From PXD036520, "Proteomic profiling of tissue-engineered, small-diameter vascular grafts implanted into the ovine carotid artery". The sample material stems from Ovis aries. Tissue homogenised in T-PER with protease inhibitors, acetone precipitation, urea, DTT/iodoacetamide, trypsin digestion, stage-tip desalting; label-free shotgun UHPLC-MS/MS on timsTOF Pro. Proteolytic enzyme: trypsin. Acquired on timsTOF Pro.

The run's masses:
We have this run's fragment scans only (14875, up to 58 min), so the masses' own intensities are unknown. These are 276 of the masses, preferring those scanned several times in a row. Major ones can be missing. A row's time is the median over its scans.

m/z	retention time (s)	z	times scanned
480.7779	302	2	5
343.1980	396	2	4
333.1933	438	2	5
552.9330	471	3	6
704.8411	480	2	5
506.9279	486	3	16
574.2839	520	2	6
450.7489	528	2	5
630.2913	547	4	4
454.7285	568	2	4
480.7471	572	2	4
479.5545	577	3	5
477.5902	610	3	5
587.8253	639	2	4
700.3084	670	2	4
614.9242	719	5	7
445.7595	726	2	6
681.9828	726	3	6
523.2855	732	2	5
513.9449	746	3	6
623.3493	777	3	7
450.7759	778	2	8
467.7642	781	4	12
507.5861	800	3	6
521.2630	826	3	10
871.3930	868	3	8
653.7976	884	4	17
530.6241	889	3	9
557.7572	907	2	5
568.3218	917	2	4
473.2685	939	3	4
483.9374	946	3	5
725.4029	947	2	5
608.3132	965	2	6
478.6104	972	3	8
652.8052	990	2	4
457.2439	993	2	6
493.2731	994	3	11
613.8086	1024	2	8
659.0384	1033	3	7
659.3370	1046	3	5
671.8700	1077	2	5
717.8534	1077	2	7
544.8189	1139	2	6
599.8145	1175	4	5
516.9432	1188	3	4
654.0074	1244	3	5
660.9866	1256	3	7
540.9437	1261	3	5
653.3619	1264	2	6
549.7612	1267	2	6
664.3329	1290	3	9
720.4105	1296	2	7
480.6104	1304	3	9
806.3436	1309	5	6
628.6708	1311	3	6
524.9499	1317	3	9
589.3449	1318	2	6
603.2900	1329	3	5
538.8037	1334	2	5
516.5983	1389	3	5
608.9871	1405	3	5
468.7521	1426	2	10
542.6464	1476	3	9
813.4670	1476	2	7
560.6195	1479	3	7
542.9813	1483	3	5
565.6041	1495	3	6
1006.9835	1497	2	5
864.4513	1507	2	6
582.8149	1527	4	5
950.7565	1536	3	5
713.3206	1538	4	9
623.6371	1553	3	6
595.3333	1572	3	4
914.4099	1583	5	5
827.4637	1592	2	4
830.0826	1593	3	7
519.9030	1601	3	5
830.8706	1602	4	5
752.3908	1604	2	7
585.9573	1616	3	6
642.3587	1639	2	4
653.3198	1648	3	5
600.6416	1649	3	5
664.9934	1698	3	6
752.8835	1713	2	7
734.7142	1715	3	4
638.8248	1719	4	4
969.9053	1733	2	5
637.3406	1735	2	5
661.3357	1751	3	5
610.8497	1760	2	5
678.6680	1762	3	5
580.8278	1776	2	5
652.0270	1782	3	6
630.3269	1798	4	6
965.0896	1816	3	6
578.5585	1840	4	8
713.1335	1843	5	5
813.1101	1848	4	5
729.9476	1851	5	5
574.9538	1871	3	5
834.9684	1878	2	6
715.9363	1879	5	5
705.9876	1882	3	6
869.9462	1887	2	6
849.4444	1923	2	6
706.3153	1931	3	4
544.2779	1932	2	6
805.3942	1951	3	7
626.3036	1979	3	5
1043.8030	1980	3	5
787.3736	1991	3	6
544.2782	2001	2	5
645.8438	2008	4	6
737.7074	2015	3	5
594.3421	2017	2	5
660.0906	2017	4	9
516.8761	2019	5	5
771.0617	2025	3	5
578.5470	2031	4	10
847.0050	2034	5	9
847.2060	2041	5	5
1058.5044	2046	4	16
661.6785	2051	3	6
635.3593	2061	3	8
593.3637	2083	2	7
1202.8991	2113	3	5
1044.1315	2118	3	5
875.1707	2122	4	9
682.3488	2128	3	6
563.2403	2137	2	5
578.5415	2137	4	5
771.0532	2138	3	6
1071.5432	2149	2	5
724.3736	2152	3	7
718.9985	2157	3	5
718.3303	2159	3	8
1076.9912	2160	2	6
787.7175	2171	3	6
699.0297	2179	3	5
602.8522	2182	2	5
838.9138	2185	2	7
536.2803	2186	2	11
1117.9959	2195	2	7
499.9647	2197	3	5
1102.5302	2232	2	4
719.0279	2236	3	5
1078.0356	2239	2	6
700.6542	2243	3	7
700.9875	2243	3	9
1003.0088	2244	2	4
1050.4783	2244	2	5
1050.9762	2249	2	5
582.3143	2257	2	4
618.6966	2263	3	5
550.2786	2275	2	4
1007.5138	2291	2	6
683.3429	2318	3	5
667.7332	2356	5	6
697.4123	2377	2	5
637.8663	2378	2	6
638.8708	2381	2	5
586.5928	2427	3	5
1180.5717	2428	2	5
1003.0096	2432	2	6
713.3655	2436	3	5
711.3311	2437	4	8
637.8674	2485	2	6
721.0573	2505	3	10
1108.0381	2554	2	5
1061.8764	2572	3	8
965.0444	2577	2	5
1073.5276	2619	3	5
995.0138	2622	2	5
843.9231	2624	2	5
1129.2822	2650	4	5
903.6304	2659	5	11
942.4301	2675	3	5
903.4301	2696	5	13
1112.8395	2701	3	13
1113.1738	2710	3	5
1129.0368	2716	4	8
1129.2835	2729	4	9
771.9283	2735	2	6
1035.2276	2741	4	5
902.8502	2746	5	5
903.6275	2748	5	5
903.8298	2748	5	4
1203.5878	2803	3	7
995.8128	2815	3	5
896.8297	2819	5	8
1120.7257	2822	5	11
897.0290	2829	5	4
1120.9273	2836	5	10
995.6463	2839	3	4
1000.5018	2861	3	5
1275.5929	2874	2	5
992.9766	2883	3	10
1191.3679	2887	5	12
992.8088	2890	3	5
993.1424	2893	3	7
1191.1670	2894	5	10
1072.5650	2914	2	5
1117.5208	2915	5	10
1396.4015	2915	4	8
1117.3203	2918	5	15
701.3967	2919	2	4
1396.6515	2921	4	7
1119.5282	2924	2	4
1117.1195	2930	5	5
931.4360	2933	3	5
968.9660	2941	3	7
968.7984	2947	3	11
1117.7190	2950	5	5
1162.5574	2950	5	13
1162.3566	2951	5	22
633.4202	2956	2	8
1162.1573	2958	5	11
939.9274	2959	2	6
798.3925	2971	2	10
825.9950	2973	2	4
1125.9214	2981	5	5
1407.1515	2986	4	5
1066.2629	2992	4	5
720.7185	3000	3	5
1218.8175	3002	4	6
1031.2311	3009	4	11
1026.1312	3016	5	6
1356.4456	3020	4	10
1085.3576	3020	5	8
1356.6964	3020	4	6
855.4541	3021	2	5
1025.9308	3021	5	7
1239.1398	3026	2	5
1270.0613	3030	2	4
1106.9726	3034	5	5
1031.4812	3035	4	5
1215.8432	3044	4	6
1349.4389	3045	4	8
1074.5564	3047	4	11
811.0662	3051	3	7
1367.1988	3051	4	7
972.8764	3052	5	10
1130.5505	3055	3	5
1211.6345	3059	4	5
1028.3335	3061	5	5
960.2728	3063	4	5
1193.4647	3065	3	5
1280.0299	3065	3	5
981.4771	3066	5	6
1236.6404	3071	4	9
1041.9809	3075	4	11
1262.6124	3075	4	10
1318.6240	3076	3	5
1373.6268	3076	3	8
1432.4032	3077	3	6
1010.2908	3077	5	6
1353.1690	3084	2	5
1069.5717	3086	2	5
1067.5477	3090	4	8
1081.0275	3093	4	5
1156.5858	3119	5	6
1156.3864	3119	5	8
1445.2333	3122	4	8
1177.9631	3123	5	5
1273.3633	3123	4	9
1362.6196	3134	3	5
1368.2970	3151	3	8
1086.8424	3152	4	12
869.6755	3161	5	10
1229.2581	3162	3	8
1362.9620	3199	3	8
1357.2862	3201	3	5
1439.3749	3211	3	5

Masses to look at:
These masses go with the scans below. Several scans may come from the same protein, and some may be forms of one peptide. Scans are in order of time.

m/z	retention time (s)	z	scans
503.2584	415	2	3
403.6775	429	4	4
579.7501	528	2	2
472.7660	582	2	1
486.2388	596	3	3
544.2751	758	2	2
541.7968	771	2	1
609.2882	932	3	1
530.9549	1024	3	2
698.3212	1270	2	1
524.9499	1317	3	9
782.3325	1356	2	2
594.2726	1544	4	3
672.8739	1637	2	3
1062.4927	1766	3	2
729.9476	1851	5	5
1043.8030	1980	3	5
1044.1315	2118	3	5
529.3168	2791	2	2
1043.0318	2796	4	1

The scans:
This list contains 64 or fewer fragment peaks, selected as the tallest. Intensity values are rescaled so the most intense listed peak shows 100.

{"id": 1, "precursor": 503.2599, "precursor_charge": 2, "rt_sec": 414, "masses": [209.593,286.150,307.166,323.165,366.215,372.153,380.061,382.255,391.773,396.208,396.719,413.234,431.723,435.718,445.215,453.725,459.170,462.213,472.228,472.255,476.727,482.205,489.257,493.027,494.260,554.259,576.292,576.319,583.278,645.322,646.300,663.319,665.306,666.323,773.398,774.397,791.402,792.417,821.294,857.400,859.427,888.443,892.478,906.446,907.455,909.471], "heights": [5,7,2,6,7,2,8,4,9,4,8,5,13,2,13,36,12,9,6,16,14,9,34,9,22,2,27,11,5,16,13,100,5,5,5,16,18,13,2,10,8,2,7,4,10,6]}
Top candidate: VDKSSWQR 0.99
Assigned peaks: 489.26: y3 | 576.29: y4 | 663.32: y5 | 791.40: y6 | 396.21: y6++ | 906.45: y7 | 453.73: y7++ | 286.15: y2-NH3 | 472.23: y3-NH3 | 645.32: y5-H2O | 646.30: y5-NH3 | 323.17: y5-H2O++ | 773.40: y6-H2O | 774.40: y6-NH3 | 888.44: y7-H2O | 445.22: y7-NH3++ | 494.26: precursor-H2O++

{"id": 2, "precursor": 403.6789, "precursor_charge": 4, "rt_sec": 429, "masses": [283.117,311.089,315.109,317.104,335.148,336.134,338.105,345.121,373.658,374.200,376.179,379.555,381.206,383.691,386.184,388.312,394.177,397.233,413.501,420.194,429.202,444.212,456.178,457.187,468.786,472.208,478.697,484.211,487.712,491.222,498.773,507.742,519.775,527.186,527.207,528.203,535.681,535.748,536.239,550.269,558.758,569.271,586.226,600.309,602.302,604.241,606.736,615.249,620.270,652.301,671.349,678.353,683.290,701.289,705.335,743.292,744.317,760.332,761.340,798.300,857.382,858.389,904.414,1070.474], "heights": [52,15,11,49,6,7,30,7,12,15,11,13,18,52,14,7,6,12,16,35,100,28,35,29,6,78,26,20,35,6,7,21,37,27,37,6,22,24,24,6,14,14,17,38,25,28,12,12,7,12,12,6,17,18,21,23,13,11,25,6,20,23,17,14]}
Top candidate: VEPGC[+57.0215]PDPC[+57.0215]KHC[+57.0215]R 0.99
Assigned peaks: 335.15: y2 | 472.21: y3 | 600.31: y4 | 760.33: y5 | 857.38: y6 | 429.20: y6++ | 615.25: y9++ | 606.74: y9-NH3++ | 683.29: y11-H2O++ | 315.11: PGC[+57.0215] internal | 386.18: PC[+57.0215]K internal

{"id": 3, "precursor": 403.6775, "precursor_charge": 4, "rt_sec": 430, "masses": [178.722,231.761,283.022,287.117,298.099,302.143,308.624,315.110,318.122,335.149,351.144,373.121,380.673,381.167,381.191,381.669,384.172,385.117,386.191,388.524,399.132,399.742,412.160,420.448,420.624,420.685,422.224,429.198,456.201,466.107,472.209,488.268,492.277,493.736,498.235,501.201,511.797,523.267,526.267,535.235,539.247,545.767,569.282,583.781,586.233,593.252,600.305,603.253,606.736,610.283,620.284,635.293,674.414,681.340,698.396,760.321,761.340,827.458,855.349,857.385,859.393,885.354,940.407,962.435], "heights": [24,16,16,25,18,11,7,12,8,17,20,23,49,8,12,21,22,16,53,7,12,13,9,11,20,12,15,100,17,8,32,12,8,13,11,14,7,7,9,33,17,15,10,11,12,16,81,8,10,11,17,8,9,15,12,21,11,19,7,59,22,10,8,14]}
The same precursor as scan 2 and at about the same time. The peaks in common include scan 2's y2, y3, y4, y5, y6 and y6++.
Top candidate: VEPGC[+57.0215]PDPC[+57.0215]KHC[+57.0215]R 0.99
Assigned peaks: 335.15: y2 | 472.21: y3 | 600.31: y4 | 760.32: y5 | 380.67: y5++ | 857.39: y6 | 429.20: y6++ | 535.24: y8++ | 318.12: y2-NH3 | 420.69: y6-NH3++ | 606.74: y9-NH3++ | 315.11: PGC[+57.0215] internal | 373.12: C[+57.0215]PD internal

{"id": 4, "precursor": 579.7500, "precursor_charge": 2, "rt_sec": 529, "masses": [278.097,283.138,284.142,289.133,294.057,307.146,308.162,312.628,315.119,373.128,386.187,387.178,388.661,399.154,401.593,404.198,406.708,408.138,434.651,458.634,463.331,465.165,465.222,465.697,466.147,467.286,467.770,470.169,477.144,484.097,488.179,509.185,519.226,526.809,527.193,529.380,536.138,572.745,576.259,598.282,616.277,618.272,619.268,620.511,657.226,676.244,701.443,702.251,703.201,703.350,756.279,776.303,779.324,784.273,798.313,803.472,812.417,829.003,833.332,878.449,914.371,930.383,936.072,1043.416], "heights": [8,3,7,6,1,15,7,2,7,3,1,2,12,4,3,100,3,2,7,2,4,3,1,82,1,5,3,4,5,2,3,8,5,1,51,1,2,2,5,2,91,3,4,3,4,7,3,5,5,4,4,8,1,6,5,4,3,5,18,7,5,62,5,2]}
Top candidate: VEPGC[+57.0215]PDPC[+57.0215]K 0.99
Assigned peaks: 307.15: y2 | 404.20: y3 | 519.23: y4 | 616.28: y5 | 776.30: y6 | 388.66: y6++ | 833.33: y7 | 930.38: y8 | 465.70: y8++ | 289.13: y2-H2O | 386.19: y3-H2O | 387.18: y3-NH3 | 308.16: b3-H2O | 470.17: C[+57.0215]PDP internal | 527.19: PGC[+57.0215]PD internal

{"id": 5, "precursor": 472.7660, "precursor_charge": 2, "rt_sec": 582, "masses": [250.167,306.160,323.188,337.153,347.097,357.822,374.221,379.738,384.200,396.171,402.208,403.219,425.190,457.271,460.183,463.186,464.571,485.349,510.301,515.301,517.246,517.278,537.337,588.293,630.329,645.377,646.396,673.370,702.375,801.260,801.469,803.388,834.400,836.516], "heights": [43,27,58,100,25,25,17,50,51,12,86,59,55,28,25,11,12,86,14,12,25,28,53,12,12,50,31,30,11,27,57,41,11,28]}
Top candidate: ADIC[+57.0215]KLPK 0.95
Assigned peaks: 485.35: y4 | 645.38: y5 | 323.19: y5++ | 379.74: y6++ | 460.18: b4 | 588.29: b5 | 515.30: IC[+57.0215]KL internal | 517.25: DIC[+57.0215]K internal

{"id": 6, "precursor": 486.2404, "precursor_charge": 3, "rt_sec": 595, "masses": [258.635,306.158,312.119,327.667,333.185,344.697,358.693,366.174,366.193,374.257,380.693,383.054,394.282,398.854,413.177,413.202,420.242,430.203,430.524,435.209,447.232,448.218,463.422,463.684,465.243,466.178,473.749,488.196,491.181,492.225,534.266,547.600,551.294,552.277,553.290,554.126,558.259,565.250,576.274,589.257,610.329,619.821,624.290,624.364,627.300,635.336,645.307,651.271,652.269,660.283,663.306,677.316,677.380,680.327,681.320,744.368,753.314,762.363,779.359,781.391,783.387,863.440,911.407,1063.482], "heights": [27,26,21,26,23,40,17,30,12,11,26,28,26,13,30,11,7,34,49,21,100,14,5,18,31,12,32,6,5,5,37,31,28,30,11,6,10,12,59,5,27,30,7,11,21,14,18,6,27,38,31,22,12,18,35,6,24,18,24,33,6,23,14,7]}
Top candidate: EVHVSEVTENSAR 0.99
Assigned peaks: 333.19: y3 | 447.23: y4 | 576.27: y5 | 677.32: y6 | 366.17: b3 | 465.24: b4 | 552.28: b5 | 681.32: b6 | 430.20: y4-NH3 | 558.26: y5-H2O | 660.28: y6-NH3 | 534.27: b5-H2O | 663.31: b6-H2O | 762.36: b7-H2O | 863.44: b8-H2O

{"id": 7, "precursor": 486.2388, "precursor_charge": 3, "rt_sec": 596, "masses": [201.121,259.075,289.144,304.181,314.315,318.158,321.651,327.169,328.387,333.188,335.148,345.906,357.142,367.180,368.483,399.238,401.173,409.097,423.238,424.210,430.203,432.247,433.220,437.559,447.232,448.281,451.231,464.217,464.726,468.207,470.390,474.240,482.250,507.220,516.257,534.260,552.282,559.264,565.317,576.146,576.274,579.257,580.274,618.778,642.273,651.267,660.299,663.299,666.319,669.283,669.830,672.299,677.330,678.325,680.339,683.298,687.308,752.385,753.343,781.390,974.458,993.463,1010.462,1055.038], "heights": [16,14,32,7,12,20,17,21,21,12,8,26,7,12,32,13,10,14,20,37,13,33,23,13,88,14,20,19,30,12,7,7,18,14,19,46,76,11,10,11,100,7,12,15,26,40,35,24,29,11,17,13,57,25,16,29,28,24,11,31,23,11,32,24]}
Same precursor as scan 6 and at about the same time. Shared peaks include that scan's b5, y3, y4, y5 and y6.
Top candidate: EVHVSEVTENSAR 0.90
Assigned peaks: 333.19: y3 | 447.23: y4 | 576.27: y5 | 677.33: y6 | 552.28: b5 | 1010.46: b9 | 430.20: y4-NH3 | 660.30: y6-NH3 | 974.46: y9-H2O | 534.26: b5-H2O | 663.30: b6-H2O | 201.12: a2 | 423.24: VHVS internal

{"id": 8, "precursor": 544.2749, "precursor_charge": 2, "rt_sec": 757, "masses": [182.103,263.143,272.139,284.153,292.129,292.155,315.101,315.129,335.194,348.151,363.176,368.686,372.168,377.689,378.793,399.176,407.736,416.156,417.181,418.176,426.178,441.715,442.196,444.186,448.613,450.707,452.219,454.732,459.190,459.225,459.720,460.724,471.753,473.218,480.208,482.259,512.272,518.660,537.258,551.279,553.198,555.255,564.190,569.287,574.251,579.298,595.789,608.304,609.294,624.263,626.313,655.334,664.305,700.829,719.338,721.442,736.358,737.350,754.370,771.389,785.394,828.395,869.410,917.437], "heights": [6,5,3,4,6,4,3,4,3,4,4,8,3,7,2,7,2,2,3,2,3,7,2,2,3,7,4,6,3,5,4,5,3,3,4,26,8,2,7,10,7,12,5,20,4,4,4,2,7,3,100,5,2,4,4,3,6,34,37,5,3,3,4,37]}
Top candidate: AVYQGSFSTK 0.99
Assigned peaks: 335.19: y3 | 482.26: y4 | 569.29: y5 | 626.31: y6 | 754.37: y7 | 377.69: y7++ | 917.44: y8 | 459.23: y8++ | 551.28: y5-H2O | 608.30: y6-H2O | 609.29: y6-NH3 | 736.36: y7-H2O | 737.35: y7-NH3 | 368.69: y7-H2O++ | 450.71: y8-NH3++ | 292.13: YQ internal

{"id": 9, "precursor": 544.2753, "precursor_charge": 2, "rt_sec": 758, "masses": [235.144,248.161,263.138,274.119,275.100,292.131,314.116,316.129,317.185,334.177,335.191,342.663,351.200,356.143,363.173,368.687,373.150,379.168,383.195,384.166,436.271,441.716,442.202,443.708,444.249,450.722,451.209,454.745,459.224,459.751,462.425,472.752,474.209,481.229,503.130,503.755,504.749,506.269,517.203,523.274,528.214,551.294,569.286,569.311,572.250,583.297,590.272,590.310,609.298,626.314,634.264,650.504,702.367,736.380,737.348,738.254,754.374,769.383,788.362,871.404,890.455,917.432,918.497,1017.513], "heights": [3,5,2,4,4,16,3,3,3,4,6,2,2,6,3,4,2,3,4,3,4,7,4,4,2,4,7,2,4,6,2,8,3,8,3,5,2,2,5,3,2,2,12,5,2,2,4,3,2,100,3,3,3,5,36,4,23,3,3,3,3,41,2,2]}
The same precursor as scan 8 and at about the same time. Shared peaks include scan 8's y3, y5, y6, y7, y8 and y8++.
Top candidate: AVYQGSFSTK 0.99
Assigned peaks: 248.16: y2 | 335.19: y3 | 569.29: y5 | 626.31: y6 | 754.37: y7 | 917.43: y8 | 459.22: y8++ | 334.18: b3 | 317.19: y3-H2O | 609.30: y6-NH3 | 737.35: y7-NH3 | 368.69: y7-H2O++ | 235.14: VY-CO internal | 263.14: VY internal | 292.13: YQ internal

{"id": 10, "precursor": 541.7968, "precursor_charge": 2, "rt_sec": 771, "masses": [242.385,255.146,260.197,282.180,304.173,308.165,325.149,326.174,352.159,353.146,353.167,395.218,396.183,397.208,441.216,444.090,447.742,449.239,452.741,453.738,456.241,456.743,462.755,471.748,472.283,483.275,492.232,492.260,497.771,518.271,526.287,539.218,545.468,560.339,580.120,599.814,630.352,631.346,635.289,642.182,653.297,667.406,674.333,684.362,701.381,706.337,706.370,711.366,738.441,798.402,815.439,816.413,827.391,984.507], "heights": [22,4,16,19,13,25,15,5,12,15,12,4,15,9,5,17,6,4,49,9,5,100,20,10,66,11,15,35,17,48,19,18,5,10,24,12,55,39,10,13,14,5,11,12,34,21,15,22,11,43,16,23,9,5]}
Top candidate: VAPNASAPDLK 0.99
Assigned peaks: 260.20: y2 | 472.28: y4 | 630.35: y6 | 701.38: y7 | 815.44: y8 | 456.74: y9++ | 492.26: y10++ | 526.29: y5-NH3 | 684.36: y7-NH3 | 798.40: y8-NH3 | 447.74: y9-H2O++ | 326.17: PDL internal | 397.21: APDL internal

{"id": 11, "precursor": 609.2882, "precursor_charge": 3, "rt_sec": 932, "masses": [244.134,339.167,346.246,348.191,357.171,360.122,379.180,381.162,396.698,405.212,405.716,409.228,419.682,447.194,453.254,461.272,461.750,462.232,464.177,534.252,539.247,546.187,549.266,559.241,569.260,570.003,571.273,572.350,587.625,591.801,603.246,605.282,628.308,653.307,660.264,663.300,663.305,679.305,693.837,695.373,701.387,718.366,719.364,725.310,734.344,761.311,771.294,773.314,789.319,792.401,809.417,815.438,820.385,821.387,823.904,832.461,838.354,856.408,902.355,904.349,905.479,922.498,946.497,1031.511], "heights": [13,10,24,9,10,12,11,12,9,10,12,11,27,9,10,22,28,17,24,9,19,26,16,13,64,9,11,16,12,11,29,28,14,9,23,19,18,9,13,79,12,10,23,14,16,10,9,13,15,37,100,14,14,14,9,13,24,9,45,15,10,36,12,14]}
Top candidate: FNGSVSFFRGWNDYK selected as M+2 0.30
Assigned peaks: 539.25: y4 | 534.25: y8-H2O++

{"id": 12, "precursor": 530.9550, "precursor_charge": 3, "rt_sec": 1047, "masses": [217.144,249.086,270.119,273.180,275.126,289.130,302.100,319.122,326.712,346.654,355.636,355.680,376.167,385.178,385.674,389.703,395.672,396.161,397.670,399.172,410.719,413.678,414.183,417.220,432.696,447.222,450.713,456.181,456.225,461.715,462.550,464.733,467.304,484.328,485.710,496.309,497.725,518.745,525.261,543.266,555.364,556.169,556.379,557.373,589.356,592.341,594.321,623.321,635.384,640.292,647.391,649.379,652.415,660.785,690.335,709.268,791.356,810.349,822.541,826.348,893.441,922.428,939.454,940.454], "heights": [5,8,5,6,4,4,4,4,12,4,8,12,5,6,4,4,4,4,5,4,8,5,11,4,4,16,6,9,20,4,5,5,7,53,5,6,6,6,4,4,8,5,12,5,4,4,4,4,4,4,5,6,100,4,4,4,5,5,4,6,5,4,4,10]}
Top candidate: C[+57.0215]KVHN[+0.9840]EGLPAPIVR 0.98
Assigned peaks: 484.33: y4 | 555.36: y5 | 652.42: y6 | 326.71: y6++ | 289.13: b2 | 525.26: b4 | 640.29: b5 | 826.35: b7 | 413.68: b7++ | 939.45: b8 | 518.75: b9++ | 467.30: y4-NH3 | 635.38: y6-NH3 | 376.17: b6-H2O++ | 461.72: b8-NH3++ | 302.10: N[+0.9840]EG internal

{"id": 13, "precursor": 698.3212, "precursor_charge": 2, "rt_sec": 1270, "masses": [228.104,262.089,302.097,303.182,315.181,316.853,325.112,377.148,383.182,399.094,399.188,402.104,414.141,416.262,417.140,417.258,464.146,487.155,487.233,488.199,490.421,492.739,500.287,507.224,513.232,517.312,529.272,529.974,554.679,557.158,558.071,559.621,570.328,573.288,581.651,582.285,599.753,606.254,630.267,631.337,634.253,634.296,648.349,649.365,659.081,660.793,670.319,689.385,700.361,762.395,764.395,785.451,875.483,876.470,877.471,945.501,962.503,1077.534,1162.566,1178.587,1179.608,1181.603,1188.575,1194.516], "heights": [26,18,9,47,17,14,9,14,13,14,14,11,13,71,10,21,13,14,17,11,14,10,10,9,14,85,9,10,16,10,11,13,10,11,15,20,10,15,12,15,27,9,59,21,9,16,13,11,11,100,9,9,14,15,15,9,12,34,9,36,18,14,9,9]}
Top candidate: GC[+57.0215]TDSLNMTLQR 0.99
Assigned peaks: 303.18: y2 | 416.26: y3 | 517.31: y4 | 648.35: y5 | 762.40: y6 | 875.48: y7 | 962.50: y8 | 1077.53: y9 | 1178.59: y10 | 634.25: b6 | 500.29: y4-NH3 | 945.50: y8-NH3 | 606.25: a6 | 262.09: C[+57.0215]T internal | 464.15: C[+57.0215]TDS internal

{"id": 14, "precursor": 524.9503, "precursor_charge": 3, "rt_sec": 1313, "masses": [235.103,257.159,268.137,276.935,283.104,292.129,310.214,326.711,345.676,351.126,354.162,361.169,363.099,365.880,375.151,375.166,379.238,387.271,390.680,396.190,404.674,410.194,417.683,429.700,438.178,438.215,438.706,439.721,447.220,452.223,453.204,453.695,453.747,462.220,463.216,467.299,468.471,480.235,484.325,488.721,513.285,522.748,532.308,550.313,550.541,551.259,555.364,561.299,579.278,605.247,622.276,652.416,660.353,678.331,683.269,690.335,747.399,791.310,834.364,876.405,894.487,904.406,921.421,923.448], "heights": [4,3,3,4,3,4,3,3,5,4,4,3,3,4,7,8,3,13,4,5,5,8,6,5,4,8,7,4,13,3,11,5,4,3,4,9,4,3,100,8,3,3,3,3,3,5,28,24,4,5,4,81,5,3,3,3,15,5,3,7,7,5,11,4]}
Top candidate: C[+39.9949]KVHNEGLPAPIVR 0.35
Assigned peaks: 387.27: y3 | 484.33: y4 | 555.36: y5 | 652.42: y6 | 326.71: y6++ | 622.28: b5 | 404.67: b7++ | 921.42: b8 | 257.16: y2-NH3 | 467.30: y4-NH3 | 605.25: b5-NH3 | 791.31: b7-NH3 | 904.41: b8-NH3 | 310.21: PIV internal

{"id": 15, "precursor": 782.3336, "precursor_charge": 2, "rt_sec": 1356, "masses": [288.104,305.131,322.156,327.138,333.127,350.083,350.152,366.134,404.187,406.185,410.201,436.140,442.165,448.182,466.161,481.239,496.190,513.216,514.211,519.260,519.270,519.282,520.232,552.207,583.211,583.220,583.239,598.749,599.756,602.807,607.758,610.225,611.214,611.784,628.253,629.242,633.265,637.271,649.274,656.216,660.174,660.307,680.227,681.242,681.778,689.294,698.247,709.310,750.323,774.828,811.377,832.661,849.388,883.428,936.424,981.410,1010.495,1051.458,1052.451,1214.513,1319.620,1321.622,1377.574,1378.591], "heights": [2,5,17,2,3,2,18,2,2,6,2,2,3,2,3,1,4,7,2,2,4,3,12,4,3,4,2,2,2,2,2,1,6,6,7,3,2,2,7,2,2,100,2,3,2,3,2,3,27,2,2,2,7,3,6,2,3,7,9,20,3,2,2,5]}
Top candidate: WYYDSVTENC[+57.0215]AR 0.99
Assigned peaks: 406.19: y3 | 520.23: y4 | 649.27: y5 | 750.32: y6 | 849.39: y7 | 936.42: y8 | 1051.46: y9 | 1214.51: y10 | 607.76: y10++ | 1377.57: y11 | 689.29: y11++ | 350.15: b2 | 513.22: b3 | 598.75: y10-H2O++ | 610.23: b4-H2O | 322.16: a2 | 366.13: YDS internal | 442.17: YYD internal

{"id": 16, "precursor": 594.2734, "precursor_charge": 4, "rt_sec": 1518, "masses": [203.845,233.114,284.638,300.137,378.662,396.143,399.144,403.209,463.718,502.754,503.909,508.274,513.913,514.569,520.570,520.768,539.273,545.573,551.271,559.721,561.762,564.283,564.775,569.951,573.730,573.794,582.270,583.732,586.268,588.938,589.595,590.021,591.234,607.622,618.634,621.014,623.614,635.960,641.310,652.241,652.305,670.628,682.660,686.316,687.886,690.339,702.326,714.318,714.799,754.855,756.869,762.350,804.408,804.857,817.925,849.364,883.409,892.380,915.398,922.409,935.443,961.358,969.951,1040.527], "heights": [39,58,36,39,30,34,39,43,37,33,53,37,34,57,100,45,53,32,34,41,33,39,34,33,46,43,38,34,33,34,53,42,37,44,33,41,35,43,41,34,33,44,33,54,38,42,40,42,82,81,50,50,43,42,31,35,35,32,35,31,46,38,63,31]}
Top candidate: GDTYAC[+57.0215]VVMHEALHNHYTQK 0.60
Assigned peaks: 539.27: y4 | 1040.53: y8 | 520.77: y8++ | 754.86: y12++ | 590.02: precursor-NH3++++

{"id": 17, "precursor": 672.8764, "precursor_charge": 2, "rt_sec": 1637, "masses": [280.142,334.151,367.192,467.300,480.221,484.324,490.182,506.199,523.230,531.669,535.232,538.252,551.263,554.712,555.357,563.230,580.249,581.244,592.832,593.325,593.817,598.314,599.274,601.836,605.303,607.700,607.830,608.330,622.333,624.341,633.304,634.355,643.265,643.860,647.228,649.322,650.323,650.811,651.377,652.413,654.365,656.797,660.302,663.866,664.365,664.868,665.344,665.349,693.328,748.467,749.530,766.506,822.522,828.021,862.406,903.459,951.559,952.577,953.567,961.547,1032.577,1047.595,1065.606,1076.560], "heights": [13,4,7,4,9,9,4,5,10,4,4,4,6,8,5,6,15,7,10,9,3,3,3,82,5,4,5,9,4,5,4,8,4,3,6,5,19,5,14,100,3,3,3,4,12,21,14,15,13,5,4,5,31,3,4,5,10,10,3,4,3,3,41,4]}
Compared with scan 12, the neutral mass is about 246.10 Da lighter. The peaks in common include scan 12's y4, y5 and y6. Shifted by that mass: that scan's b7 to 580.25 (b5 here).
Top candidate: [+43.0058]-VHNEGLPAPIVR 0.75
Assigned peaks: 484.32: y4 | 555.36: y5 | 652.41: y6 | 822.52: y8 | 951.56: y9 | 1065.61: y10 | 601.84: y11++ | 280.14: b2 | 523.23: b4 | 580.25: b5 | 693.33: b6 | 467.30: y4-NH3 | 748.47: y7-NH3 | 1047.60: y10-H2O | 592.83: y11-H2O++ | 593.33: y11-NH3++ | 506.20: b4-NH3 | 563.23: b5-NH3 | 663.87: precursor-H2O++ | 664.37: precursor-NH3++

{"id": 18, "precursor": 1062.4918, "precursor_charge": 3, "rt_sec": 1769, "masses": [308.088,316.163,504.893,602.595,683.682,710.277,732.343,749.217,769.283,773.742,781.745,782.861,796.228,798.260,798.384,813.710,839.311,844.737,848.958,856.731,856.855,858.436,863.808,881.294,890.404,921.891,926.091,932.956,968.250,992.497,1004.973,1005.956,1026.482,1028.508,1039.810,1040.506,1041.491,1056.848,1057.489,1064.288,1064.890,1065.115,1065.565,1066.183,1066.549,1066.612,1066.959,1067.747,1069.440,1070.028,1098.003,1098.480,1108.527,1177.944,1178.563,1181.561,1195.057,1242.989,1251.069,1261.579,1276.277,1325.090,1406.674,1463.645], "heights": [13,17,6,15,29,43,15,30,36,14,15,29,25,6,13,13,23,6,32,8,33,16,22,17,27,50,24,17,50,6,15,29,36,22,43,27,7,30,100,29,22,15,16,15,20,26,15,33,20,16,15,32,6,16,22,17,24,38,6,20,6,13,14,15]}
Top candidate: ARQPESEDKYGTTTSQLDADGSYFLYSR 0.90
Assigned peaks: 992.50: y8 | 1178.56: y10 | 1406.67: y12 | 798.38: b7 | 1041.49: b9 | 1261.58: b11 | 732.34: b13++ | 782.86: b14++ | 890.40: b16++ | 1251.07: b23++

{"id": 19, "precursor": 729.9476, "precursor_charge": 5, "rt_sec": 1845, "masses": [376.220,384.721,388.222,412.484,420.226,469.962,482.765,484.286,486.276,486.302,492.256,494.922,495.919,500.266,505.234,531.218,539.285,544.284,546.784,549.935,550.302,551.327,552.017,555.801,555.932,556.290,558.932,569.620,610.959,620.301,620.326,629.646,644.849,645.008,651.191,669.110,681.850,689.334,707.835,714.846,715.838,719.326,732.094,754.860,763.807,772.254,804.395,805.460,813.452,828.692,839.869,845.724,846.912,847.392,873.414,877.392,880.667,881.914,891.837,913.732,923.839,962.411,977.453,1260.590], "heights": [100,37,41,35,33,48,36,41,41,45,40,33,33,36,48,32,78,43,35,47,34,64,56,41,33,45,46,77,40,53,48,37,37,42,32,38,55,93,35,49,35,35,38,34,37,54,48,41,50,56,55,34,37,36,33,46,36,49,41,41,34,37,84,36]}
Top candidate: LRVDKNSWQEGDTYAC[+57.0215]VVM[+15.9949]HEALHNHYTQK 0.90
Assigned peaks: 376.22: y3 | 539.29: y4 | 556.29: y9++ | 689.33: y11++ | 977.45: y16++ | 484.29: b4 | 813.45: b7 | 500.27: b8++ | 714.85: b12++ | 846.91: b14++ | 845.72: b21+++ | 620.30: b10-NH3++ | 873.41: b15-H2O++ | 531.22: SWQE internal

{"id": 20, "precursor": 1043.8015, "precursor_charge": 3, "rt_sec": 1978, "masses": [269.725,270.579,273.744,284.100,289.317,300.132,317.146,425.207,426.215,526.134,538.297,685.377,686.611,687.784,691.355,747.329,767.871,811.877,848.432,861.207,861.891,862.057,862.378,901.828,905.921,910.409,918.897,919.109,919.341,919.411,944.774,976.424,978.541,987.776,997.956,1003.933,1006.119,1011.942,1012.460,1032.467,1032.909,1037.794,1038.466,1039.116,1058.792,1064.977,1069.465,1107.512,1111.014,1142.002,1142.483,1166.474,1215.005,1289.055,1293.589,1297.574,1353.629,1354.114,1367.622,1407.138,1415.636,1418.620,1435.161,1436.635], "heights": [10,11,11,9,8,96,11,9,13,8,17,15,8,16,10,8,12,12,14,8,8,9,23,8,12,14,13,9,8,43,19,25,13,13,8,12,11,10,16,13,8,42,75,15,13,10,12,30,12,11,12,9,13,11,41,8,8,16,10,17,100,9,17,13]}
Top candidate: NGQPESEDKYGTTTSQLDADGSYFLYSR 0.90
Assigned peaks: 425.21: y3 | 538.30: y4 | 685.38: y5 | 848.43: y6 | 1107.51: y9 | 1293.59: y11 | 767.87: y13++ | 861.89: y15++ | 1415.64: y25++ | 300.13: b3 | 862.38: b16++ | 976.42: b18++ | 1011.94: b19++ | 1069.47: b20++ | 1407.14: y25-NH3++ | 910.41: b17-NH3++ | 1037.79: precursor-H2O+++ | 317.15: TSQ internal

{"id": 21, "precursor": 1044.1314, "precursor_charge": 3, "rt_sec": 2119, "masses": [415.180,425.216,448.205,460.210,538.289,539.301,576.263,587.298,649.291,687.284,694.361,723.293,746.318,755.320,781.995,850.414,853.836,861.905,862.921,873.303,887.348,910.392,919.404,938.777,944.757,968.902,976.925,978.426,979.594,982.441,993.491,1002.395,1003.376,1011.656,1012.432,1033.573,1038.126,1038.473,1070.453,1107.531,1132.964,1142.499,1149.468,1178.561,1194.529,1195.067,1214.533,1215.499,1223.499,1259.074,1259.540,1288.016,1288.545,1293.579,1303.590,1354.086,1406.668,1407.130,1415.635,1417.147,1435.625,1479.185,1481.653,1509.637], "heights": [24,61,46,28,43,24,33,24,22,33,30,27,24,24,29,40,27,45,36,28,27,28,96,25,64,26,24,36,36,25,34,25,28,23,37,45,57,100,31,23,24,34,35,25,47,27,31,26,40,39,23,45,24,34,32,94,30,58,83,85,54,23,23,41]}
Against scan 20, the neutral mass is about 0.99 Da heavier. Shared peaks include scan 20's y3, y4, y9, y11, y15++ and y25++. Moved by the same mass, divided by the ion's charge: scan 20's b18++ to 976.93, b19++ to 1012.43.
Top candidate: N[+0.9840]GQPESEDKYGTTTSQLDADGSYFLYSR 0.85; NGQ[+0.9840]PESEDKYGTTTSQLDADGSYFLYSR 0.05
Assigned peaks (top candidate): 425.22: y3 | 538.29: y4 | 1107.53: y9 | 1178.56: y10 | 1293.58: y11 | 1406.67: y12 | 861.91: y15++ | 1259.07: y22++ | 1415.64: y25++ | 1149.47: b10 | 1509.64: b14 | 755.32: b14++ | 919.40: b17++ | 976.93: b18++ | 1012.43: b19++ | 1223.50: b23++ | 982.44: y18-H2O++ | 1407.13: y25-NH3++ | 746.32: b14-H2O++ | 910.39: b17-H2O++ | 1132.96: b22-H2O++ | 1288.55: b24-NH3++ | 1038.13: precursor-H2O+++ | 1038.47: precursor-NH3+++ | 415.18: LDAD internal

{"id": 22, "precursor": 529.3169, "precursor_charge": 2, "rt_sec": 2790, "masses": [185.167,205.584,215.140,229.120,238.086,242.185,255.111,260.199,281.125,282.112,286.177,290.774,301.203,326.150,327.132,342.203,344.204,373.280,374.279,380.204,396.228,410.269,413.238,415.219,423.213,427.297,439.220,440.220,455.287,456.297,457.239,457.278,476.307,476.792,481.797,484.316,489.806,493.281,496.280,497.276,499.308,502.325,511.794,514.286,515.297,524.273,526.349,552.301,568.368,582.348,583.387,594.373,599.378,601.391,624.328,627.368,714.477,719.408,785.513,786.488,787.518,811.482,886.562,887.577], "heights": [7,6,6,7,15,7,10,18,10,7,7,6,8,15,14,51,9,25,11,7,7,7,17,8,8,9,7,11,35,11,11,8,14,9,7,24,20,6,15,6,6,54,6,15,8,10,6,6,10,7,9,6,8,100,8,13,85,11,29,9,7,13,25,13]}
Top candidate: no reliable match

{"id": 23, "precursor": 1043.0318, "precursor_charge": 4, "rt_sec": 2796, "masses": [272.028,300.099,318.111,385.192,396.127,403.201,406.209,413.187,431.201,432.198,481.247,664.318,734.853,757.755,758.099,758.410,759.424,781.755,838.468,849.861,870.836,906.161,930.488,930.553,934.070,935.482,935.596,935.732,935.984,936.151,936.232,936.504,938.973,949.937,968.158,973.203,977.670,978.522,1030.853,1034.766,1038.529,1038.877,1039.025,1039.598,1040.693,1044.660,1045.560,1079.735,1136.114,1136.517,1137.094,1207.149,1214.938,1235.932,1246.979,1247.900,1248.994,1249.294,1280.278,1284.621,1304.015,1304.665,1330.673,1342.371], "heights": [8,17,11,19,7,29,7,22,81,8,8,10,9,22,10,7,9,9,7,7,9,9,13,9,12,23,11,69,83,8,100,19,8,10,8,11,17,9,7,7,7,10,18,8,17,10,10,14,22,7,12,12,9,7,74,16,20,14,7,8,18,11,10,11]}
Top candidate: EMGLPPETEAVLDKDMAAPPETEVIVPVRDMAPPPGIEK 0.60
Assigned peaks: 1136.11: y21++ | 757.76: y21+++ | 1207.15: y23++ | 968.16: y27+++ | 1038.88: y29+++ | 1246.98: y35+++ | 318.11: b3 | 431.20: b4 | 949.94: b18++ | 300.10: b3-H2O | 413.19: b4-H2O | 1136.52: b11-H2O | 403.20: a4 | 1038.53: precursor-H2O++++

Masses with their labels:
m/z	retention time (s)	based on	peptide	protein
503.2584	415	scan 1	VDKSSWQR	Uncharacterized protein (A0AC11DIZ4)
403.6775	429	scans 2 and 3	VEPGC[+57.0215]PDPC[+57.0215]KHC[+57.0215]R	Uncharacterized protein (A0AC11DIZ4)
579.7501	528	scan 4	VEPGC[+57.0215]PDPC[+57.0215]K	Uncharacterized protein (A0AC11DIZ4)
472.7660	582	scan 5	ADIC[+57.0215]KLPK	COL6A3
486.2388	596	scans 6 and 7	EVHVSEVTENSAR	COL6A3
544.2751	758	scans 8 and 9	AVYQGSFSTK	COL6A3
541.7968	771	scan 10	VAPNASAPDLK	MAP4
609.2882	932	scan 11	FNGSVSFFRGWNDYK selected as M+2 (only a guess)	-
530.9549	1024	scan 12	C[+57.0215]KVHN[+0.9840]EGLPAPIVR	Uncharacterized protein (A0AC11DIZ4)
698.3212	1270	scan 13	GC[+57.0215]TDSLNMTLQR	PDLIM5
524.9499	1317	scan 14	C[+39.9949]KVHNEGLPAPIVR (only a guess)	Uncharacterized protein (A0AC11DIZ4), if the peptide is right
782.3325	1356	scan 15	WYYDSVTENC[+57.0215]AR	COL6A3
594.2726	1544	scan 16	GDTYAC[+57.0215]VVMHEALHNHYTQK (uncertain)	Uncharacterized protein (A0AC11DIZ4), if the peptide is right
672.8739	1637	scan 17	[+43.0058]-VHNEGLPAPIVR (uncertain)	Uncharacterized protein (A0AC11DIZ4), if the peptide is right
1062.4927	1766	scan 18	ARQPESEDKYGTTTSQLDADGSYFLYSR	Uncharacterized protein (A0AC11DIZ4)
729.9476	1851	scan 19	LRVDKNSWQEGDTYAC[+57.0215]VVM[+15.9949]HEALHNHYTQK	Uncharacterized protein (A0AC11DIZ4)
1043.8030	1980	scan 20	NGQPESEDKYGTTTSQLDADGSYFLYSR	Uncharacterized protein (A0AC11DIZ4)
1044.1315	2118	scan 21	N[+0.9840]GQPESEDKYGTTTSQLDADGSYFLYSR (site uncertain)	Uncharacterized protein (A0AC11DIZ4)
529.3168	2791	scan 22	unknown	-
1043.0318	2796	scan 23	EMGLPPETEAVLDKDMAAPPETEVIVPVRDMAPPPGIEK (uncertain)	MAP4, if the peptide is right

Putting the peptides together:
- Scans 1, 2, 3, 4, 12, 18, 19, 20 and 21: 7 peptides of Uncharacterized protein (A0AC11DIZ4). These scans cover residues 66-78, 171-184, 234-291, 559-586 and 589-596 of its 624 residues. Scans 14, 16 and 17 may belong here too.
- Scans 5, 6, 7, 8, 9 and 15: 4 peptides of Collagen type VI alpha 3 chain (COL6A3, A0AC11AU72). These scans cover residues 3091-3103, 3165-3174, 3206-3213 and 3225-3236 of its 3275 residues.